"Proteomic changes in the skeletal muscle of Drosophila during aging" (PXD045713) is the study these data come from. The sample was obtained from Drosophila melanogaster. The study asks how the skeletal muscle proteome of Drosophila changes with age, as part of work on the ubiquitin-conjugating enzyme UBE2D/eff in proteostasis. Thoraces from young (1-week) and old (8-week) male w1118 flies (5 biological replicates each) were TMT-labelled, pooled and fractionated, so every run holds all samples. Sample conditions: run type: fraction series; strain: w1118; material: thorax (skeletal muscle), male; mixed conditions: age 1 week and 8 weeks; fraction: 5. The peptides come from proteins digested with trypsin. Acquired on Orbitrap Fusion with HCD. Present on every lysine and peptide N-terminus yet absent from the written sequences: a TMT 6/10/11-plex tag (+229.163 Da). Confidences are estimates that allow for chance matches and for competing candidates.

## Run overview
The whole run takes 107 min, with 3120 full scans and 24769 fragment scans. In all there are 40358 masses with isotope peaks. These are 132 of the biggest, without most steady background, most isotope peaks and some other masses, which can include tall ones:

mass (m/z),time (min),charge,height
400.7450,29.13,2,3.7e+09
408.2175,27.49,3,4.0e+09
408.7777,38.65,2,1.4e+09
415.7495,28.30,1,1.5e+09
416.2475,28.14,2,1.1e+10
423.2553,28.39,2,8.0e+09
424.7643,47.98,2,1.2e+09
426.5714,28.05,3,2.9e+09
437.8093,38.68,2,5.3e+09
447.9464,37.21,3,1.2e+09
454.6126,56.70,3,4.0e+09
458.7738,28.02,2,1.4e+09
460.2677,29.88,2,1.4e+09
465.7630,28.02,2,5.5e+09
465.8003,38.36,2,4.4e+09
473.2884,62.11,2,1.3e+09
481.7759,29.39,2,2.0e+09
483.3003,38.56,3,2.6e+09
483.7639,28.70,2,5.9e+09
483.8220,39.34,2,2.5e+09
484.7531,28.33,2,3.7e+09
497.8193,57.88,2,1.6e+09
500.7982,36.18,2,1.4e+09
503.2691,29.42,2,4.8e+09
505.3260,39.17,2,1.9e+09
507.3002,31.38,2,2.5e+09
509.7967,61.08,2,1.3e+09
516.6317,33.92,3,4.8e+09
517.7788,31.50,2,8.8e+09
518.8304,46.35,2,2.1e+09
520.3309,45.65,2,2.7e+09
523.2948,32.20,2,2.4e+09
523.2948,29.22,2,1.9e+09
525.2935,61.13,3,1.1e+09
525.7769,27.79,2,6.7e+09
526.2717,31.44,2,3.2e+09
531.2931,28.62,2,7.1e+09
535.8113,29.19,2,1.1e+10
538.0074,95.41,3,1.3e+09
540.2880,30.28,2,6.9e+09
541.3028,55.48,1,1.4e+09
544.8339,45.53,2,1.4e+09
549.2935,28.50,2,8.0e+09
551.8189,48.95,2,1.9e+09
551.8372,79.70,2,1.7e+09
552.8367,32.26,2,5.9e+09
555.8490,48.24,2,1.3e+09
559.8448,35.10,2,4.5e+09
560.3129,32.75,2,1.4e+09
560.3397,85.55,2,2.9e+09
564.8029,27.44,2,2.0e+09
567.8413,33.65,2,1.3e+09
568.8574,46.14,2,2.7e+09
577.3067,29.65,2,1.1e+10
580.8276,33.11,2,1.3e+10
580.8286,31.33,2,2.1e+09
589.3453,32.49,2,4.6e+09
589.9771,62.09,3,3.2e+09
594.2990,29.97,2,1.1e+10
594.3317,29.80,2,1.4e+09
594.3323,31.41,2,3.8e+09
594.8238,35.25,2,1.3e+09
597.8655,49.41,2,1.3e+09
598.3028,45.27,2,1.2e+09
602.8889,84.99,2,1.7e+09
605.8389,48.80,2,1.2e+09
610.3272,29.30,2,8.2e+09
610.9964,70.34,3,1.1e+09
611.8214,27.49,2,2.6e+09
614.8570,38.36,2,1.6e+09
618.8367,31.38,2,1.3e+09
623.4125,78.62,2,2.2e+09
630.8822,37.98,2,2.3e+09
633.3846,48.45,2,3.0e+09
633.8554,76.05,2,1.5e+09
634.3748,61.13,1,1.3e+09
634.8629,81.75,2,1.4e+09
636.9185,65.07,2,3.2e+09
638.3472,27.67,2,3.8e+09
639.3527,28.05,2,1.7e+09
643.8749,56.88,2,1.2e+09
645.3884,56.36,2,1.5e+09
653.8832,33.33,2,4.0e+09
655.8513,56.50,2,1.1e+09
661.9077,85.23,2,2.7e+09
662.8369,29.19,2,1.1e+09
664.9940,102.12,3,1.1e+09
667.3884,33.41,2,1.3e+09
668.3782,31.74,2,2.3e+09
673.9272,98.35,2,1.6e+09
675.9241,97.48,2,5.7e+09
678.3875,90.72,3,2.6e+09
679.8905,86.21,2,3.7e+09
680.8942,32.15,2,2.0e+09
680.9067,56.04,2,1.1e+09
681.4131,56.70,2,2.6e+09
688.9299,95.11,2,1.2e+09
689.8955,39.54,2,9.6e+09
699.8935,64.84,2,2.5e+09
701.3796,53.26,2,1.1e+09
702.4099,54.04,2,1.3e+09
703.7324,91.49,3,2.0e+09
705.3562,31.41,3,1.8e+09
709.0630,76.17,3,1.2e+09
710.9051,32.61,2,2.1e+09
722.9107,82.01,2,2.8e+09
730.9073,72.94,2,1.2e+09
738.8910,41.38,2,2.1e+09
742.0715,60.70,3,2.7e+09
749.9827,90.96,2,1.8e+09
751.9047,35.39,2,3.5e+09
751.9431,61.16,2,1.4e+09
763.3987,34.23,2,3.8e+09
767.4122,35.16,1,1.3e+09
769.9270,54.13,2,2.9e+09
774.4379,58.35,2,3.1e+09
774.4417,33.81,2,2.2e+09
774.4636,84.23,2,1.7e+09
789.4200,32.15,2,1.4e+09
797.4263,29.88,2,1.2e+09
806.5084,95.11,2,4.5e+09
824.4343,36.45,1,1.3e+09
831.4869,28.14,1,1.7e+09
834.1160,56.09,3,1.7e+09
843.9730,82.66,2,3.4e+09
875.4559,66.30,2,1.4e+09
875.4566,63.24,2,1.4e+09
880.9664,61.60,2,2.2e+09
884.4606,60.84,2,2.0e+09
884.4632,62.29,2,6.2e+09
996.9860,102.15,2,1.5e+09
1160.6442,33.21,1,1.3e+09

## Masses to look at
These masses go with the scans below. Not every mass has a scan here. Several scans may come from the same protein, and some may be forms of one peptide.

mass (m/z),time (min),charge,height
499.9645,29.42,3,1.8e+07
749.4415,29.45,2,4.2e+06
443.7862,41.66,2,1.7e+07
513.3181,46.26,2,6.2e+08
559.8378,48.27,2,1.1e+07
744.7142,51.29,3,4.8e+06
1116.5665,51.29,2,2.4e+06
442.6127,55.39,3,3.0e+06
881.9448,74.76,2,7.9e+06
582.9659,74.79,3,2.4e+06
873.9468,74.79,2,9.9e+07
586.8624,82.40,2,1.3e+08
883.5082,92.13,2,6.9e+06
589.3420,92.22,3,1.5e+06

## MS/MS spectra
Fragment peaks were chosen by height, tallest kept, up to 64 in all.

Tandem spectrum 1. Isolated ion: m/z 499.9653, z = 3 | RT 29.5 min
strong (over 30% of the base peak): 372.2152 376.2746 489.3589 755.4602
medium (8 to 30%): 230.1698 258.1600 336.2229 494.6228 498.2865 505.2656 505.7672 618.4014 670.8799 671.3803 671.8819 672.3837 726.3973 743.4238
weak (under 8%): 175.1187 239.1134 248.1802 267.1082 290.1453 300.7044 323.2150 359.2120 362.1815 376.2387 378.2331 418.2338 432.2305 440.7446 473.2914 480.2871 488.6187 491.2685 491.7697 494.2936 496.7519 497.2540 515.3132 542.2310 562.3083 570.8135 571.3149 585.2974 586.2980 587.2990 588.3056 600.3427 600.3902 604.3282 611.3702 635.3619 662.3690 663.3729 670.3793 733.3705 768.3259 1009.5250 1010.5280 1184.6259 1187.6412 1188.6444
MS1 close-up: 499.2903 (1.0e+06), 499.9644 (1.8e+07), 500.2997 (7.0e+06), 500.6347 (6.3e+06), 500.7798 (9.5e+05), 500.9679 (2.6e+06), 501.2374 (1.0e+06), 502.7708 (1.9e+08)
Suggested sequence: ERLDHEIK [99%]
Annotated peaks:
b4^2	372.22
y2	489.36
y1	376.27
y4	755.46
whole tag	230.17
b4-NH3	726.40
y3	618.40
b2^2	258.16
b4	743.42
b6^2+i	505.77
b6^2	505.27
b2-NH3	498.29
b5-NH3^2	432.23
HE internal	267.11
b5^2	440.74
b1	359.21
y3-H2O	600.39
b6-NH3^2+i	497.25
b6-NH3^2	496.75
b3-NH3	611.37
b6+i	1010.53
b2	515.31
b6	1009.53
y4^2	378.23
HE-CO internal	239.11
Likely interfering peptide: WTSEPEHDDR/3 at m/z 500.90, with y1 175.12, y2 290.15, y4 542.23, b3 604.33, b4 733.37, y6 768.33

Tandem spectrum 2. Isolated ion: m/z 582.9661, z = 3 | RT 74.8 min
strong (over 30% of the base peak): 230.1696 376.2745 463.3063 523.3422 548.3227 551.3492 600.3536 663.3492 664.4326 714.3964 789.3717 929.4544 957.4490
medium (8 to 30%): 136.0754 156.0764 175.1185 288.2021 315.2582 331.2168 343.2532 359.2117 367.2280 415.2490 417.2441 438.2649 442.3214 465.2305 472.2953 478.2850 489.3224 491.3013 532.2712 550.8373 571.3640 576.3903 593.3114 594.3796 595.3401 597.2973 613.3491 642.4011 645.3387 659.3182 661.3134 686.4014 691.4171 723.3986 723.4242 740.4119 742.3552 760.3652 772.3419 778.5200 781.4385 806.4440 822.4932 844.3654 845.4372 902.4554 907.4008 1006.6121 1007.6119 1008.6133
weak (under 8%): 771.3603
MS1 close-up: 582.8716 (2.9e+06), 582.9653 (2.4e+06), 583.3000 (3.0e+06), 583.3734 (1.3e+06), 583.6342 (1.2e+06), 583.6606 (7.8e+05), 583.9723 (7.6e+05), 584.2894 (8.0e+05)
Suggested sequence: ELQNMLQEDELR [99%]
Annotated peaks:
whole tag	230.17
b4	714.40
b3	600.35
y6	789.37
b2	472.30
b1	359.21
y2	288.20
y5	661.31
y7	902.46
y1	175.12
y3	417.24
b5	845.44
a1	331.22
y4	532.27
a4	686.40
y6-NH3	772.34
y6-H2O	771.36
Likely interfering peptide: HALIIYDDLSK/3 at m/z 582.68, with y1 376.27, b2 438.26, y2 463.31, b3 551.35, y3 576.39, b4 664.43, y4 691.42, y5 806.44

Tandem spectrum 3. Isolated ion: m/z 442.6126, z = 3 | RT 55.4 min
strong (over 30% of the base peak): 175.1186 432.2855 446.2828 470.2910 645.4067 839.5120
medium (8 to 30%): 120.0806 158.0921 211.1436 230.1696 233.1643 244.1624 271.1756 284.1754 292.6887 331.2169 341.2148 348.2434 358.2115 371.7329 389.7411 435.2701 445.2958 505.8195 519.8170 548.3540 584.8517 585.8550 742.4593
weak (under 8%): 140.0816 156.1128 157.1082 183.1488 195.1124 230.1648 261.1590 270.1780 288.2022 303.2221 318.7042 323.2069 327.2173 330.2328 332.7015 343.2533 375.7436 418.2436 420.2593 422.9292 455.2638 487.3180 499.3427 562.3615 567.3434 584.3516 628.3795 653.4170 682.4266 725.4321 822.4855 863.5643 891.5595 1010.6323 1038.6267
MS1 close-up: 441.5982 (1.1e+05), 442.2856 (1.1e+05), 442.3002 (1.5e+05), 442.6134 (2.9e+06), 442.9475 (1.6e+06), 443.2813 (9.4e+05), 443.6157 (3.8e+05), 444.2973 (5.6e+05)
Suggested sequence: TRPPPIFIR [99%]
Annotated peaks:
b2-NH3	470.29
y5	645.41
y1	175.12
y7	839.51
b6^2	446.28
y6	742.46
b3-NH3^2	284.18
imm(F)	120.08
y3	435.27
y4	548.35
b7^2	519.82
b5^2	389.74
b2^2	244.16
y6^2	371.73
whole tag	230.17
b4^2	341.21
b1	331.22
IF-CO internal	233.16
y2-NH3	271.18
y1-NH3	158.09
PIF internal	358.21
b3^2	292.69
PI internal	211.14
b2	487.32
PI-CO internal	183.15
y3-NH3	418.24
IF internal	261.16
b6	891.56
y2	288.20
a6	863.56
a7	1010.63
y7^2	420.26
PPIF internal	455.26
y5^2	323.21
y6-NH3	725.43
y5-NH3	628.38
y7-NH3	822.49
b3-NH3	567.34
b7	1038.63
PP internal	195.11
a1	303.22
y1-H2O	157.11
b4-NH3^2	332.70

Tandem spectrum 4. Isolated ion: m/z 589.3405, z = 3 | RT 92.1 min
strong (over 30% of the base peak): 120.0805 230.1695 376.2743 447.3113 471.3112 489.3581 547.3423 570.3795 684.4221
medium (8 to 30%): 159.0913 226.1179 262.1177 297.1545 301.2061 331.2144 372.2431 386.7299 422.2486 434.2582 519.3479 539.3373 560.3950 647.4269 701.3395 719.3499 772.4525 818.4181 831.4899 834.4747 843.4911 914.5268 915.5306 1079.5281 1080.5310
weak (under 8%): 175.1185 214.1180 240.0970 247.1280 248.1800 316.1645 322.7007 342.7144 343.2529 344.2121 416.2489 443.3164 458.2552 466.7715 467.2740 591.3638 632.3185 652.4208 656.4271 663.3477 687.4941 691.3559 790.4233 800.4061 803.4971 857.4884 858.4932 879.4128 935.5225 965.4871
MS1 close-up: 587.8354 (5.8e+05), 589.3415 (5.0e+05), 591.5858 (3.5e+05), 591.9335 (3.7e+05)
Suggested sequence: NNSSSVFNVVLK [90%]
Annotated peaks:
y1	376.27
imm(F)	120.08
whole tag	230.17
y2	489.36
b6	818.42
b5	719.35
b5-H2O	701.34
b8+i	1080.53
b8	1079.53
b7	965.49
a6	790.42
b2	458.26
b1	344.21
b4	632.32
b6-H2O	800.41
y4	687.49
a5	691.36

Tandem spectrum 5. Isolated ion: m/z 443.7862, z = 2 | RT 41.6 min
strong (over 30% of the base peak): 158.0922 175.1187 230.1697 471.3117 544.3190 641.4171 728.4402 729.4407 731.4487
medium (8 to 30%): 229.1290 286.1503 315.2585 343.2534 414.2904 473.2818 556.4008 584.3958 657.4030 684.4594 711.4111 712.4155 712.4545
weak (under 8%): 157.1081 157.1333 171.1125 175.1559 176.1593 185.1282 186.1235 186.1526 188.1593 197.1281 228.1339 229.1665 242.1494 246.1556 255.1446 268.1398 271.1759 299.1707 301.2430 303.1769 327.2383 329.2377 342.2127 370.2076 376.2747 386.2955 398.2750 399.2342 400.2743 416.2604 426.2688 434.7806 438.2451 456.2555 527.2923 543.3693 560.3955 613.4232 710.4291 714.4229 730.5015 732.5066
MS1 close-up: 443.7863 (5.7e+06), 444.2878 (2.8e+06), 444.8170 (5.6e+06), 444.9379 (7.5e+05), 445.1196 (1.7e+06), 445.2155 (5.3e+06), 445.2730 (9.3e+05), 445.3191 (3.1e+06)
Suggested sequence: LAGLGAR [99%]
Annotated peaks:
b5	641.42
whole tag	230.17
b3	471.31
y1	175.12
y6	544.32
y1-NH3	158.09
b4	584.40
b1	343.25
y3-NH3	286.15
a1	315.26
a4	556.40
b2	414.29
y5	473.28
y2-NH3	229.13
b6	712.45
a6	684.46
y5-NH3	456.26
AGL internal	242.15
y4-NH3	399.23
y6-NH3	527.29
AGLG internal	299.17
y3	303.18
parent-H2O^2	434.78
y4	416.26
a2	386.30
y2	246.16
GLG internal	228.13
y1-H2O	157.11
a5	613.42
GL internal	171.11

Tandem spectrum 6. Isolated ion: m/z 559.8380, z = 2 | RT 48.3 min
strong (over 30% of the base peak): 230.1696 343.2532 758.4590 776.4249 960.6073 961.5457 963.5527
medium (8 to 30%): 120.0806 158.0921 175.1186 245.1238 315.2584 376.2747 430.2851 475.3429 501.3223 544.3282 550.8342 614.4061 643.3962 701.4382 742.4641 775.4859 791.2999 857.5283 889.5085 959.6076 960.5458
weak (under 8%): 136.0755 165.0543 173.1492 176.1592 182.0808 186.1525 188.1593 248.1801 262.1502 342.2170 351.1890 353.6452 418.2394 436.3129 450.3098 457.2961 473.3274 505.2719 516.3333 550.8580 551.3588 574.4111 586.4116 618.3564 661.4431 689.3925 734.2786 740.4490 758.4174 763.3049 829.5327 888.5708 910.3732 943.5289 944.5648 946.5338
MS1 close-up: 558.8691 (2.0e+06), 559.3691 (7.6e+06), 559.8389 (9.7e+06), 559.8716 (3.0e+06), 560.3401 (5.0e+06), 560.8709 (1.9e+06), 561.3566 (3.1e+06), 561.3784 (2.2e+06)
Suggested sequence: LSAISGVSR [99%]
Annotated peaks:
whole tag	230.17
b6	758.46
y8	776.42
b1	343.25
a1	315.26
y1	175.12
b3	501.32
parent-H2O^2	550.83
b4	614.41
y2-NH3	245.12
b7	857.53
b5	701.44
b2	430.29
y1-NH3	158.09
b6-H2O	740.45
y7	689.39
a3	473.33
y5	505.27
a7	829.53
y6	618.36
y2	262.15
b8	944.56
y4	418.24
a4	586.41
y8-H2O	758.42

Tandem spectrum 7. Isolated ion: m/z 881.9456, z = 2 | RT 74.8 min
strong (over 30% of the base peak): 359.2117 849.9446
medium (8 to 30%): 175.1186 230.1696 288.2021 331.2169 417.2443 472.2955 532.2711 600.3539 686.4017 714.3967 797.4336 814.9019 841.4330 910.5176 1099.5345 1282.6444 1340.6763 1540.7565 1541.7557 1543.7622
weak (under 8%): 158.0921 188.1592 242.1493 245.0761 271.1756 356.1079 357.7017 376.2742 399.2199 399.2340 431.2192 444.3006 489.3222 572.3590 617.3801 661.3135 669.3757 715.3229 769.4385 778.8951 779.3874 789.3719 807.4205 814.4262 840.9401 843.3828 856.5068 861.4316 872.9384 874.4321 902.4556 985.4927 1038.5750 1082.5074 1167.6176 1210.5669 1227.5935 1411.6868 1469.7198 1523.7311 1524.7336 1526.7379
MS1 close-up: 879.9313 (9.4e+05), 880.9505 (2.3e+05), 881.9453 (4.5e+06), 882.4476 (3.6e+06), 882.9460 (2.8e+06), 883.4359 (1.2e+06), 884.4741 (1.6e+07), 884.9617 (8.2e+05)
Relative to scan 2, the neutral mass is about 16.00 Da heavier. Shared peaks include scan 2's b4, y1, y2, y3, y4, y5, y6 and y7. Shifted by that mass: that scan's b5 to 861.43.
Suggested sequence: ELQNM[Oxidation]LQEDELR [99%]
Annotated peaks:
parent-CH4SO^2	849.94
b1	359.21
y3	417.24
y2	288.20
whole tag	230.17
y1	175.12
b3	600.35
b4	714.40
b2	472.30
a1	331.22
b5-CH4SO	797.43
y11-CH4SO	1340.68
a4	686.40
b6-CH4SO	910.52
y4	532.27
b9-CH4SO	1282.64
y9-CH4SO	1099.53
y7	902.46
y8-CH4SO	985.49
y10-CH4SO	1227.59
b7-CH4SO	1038.58
a2	444.30
a3	572.36
b10-CH4SO	1411.69
y2-NH3	271.18
y6	789.37
y1-NH3	158.09
b5	861.43
y5	661.31
b8-CH4SO	1167.62
y3-H2O	399.23
parent-H2O^2	872.94

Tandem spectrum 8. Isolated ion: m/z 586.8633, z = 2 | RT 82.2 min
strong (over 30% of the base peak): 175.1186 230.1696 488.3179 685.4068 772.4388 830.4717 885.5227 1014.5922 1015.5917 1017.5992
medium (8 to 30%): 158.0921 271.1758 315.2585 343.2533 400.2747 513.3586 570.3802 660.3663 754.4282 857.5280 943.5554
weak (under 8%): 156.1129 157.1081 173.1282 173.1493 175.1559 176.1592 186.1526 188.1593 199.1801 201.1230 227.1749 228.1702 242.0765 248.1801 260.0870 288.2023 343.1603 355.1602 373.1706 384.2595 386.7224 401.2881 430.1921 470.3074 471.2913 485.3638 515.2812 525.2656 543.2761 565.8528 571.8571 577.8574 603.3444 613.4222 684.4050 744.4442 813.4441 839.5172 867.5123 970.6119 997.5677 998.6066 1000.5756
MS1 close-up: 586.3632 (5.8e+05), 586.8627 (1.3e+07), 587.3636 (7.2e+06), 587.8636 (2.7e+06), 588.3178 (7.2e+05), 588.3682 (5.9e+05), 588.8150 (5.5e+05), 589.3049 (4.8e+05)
Suggested sequence: LGLGDSLLR [99%]
Annotated peaks:
y4	488.32
b5	685.41
y1	175.12
whole tag	230.17
b6	772.44
y8	830.47
b7	885.52
b1	343.25
a1	315.26
y2-NH3	271.18
a7	857.53
b2	400.27
b3	513.36
b6-H2O	754.43
y1-NH3	158.09
y6	660.37
b4	570.38
b8	998.61
parent-H2O^2	577.86
a3	485.36
a6	744.44
b7-H2O	867.51
y2	288.20
SL internal	201.12
y8-NH3	813.44
a8	970.61
y4-H2O	470.31
y3	401.29
y3-NH3	384.26
y5	603.34
GLGD internal	343.16
y4-NH3	471.29
LL-CO internal	199.18
SL-CO internal	173.13
y1-H2O	157.11
GDS-H2O internal	242.08
GDS internal	260.09
LGDS internal	373.17
LL internal	227.17

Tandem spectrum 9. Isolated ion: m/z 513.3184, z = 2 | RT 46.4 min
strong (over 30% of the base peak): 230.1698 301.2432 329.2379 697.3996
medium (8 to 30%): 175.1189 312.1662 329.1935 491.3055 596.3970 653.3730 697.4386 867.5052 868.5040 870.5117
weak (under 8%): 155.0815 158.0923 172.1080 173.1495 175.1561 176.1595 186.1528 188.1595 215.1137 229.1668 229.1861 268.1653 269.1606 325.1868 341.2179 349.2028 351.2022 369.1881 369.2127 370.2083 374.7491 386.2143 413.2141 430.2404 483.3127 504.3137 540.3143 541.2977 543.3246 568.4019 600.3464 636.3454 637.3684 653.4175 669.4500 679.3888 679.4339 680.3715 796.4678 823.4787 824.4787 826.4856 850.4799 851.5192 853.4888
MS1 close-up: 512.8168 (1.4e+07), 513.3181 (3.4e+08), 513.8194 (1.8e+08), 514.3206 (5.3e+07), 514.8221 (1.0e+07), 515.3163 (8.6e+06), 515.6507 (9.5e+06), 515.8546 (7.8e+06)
Suggested sequence: VPGLTPGR [99%]
Annotated peaks:
y7	697.40
whole tag	230.17
b1	329.24
a1	301.24
y3-NH3	312.17
y1	175.12
b4	596.40
y3	329.19
b5	697.44
b3	483.31
y6	600.35
PG internal	155.08
PGLT internal	369.21
y7-NH3	680.37
PGL internal	268.17
a4	568.40
y7-H2O	679.39
y4	430.24
y2-NH3	215.11
y1-NH3	158.09
y4-NH3	413.21
parent-H2O^2	504.31
a5	669.45
y7^2	349.20
y5	543.32
b5-H2O	679.43
b7	851.52

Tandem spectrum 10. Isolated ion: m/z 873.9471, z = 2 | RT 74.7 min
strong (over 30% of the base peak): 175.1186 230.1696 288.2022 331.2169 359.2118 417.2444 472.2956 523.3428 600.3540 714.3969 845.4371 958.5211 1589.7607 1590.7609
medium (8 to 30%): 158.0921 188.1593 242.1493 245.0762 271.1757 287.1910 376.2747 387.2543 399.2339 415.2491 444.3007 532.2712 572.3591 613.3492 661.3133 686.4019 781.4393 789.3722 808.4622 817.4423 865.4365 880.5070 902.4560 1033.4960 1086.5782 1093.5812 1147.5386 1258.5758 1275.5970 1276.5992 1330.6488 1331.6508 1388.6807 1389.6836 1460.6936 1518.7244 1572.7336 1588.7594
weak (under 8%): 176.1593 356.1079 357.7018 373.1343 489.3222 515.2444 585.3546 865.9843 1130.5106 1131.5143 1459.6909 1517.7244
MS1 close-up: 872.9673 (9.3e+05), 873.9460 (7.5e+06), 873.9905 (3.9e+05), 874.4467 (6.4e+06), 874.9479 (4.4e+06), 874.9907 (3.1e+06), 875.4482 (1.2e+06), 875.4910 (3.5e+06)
The same neutral mass as scan 2, at another charge and at about the same time. Shared peaks include that scan's b5, y1, y2, y3, y4, y5, y6 and y7.
Suggested sequence: ELQNMLQEDELR [99%]
Annotated peaks:
b1	359.21
whole tag	230.17
y3	417.24
y2	288.20
b4	714.40
y1	175.12
b5	845.44
a1	331.22
b2	472.30
b3	600.35
b6	958.52
y4	532.27
y11+i	1389.68
y11	1388.68
y9	1147.54
b9+i	1331.65
a2	444.30
parent-NH3^2	865.44
a5	817.44
y1-NH3	158.09
y7	902.46
y10+i	1276.60
y8	1033.50
y2-NH3	271.18
y10	1275.60
b9	1330.65
b7	1086.58
y6	789.37
a3	572.36
ED internal	245.08
LQ internal	242.15
a4	686.40
y10-NH3	1258.58
y5	661.31
y3-H2O	399.23
b10+i	1460.69
QED internal	373.13
y9-NH3+i	1131.51
b10	1459.69
y4-NH3	515.24
y9-NH3	1130.51

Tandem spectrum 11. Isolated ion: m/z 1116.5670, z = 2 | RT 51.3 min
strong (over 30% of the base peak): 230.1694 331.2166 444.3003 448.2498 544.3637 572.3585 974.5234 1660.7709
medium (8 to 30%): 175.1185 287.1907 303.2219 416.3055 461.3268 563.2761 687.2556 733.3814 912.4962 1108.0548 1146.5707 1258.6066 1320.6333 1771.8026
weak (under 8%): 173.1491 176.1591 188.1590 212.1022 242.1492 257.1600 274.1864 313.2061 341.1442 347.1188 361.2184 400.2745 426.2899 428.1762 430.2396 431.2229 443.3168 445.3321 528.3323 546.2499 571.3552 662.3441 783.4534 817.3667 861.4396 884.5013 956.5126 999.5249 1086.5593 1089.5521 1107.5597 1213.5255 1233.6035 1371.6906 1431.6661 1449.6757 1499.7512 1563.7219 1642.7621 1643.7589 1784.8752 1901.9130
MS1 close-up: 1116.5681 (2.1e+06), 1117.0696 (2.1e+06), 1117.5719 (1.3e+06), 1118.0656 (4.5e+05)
Suggested sequence: TLQPNESSGDLQAVDSSVR [99%]
Annotated peaks:
y4	448.25
b3	572.36
b2	444.30
y9	974.52
b1	331.22
y16	1660.77
whole tag	230.17
a3	544.36
y1	175.12
b10	1258.61
a2	416.31
y13	1320.63
b6	912.50
a1	303.22
y7	733.38
parent-NH3^2	1108.05
y5	563.28
y17-NH3	1771.80
y11	1146.57
y8	861.44
y12	1233.60
b2-H2O	426.29
b5	783.45
y16-NH3	1643.76
y2-NH3	257.16
y4-H2O	430.24
y15	1563.72
y14	1449.68
y5-NH3	546.25
parent-H2O^2	1107.56
b7	999.52
y4-NH3	431.22
y6	662.34
PN internal	212.10
y3	361.22
y16-H2O	1642.76
PNE internal	341.14
b11	1371.69
y18	1901.91
PNES internal	428.18
LQ internal	242.15
y10	1089.55
a6	884.50
b12	1499.75
b8	1086.56
y2	274.19
y14-H2O	1431.67
b15	1784.88
y9-H2O	956.51
SSGD internal	347.12

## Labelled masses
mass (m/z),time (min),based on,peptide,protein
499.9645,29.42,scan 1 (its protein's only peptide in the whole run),ERLDHEIK,blp (rests on one peptide)
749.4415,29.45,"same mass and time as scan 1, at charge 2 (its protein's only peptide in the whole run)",ERLDHEIK,blp (rests on one peptide)
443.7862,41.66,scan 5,LAGLGAR,Gcst
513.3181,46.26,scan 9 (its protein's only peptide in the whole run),VPGLTPGR,nrv2 (rests on one peptide)
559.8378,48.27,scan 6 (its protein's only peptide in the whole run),LSAISGVSR,"Uncharacterized protein, isoform B (A8JUZ7) (rests on one peptide)"
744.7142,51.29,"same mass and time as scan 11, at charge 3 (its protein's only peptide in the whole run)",TLQPNESSGDLQAVDSSVR,Ncc69 (rests on one peptide)
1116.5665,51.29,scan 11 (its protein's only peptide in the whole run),TLQPNESSGDLQAVDSSVR,Ncc69 (rests on one peptide)
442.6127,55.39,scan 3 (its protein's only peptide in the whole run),TRPPPIFIR,RE14563p (Q6GKZ8) (rests on one peptide)
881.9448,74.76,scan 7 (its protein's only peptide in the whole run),ELQNM[Oxidation]LQEDELR,Arf4 (rests on one peptide)
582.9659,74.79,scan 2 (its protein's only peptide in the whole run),ELQNMLQEDELR,Arf4 (rests on one peptide)
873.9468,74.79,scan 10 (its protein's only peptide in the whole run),ELQNMLQEDELR,Arf4 (rests on one peptide)
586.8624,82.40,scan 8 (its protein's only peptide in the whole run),LGLGDSLLR,SmydA-9 (rests on one peptide)
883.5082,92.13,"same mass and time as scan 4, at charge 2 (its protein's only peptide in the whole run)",NNSSSVFNVVLK,ZAP3 (rests on one peptide)
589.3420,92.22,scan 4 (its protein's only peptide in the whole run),NNSSSVFNVVLK,ZAP3 (rests on one peptide)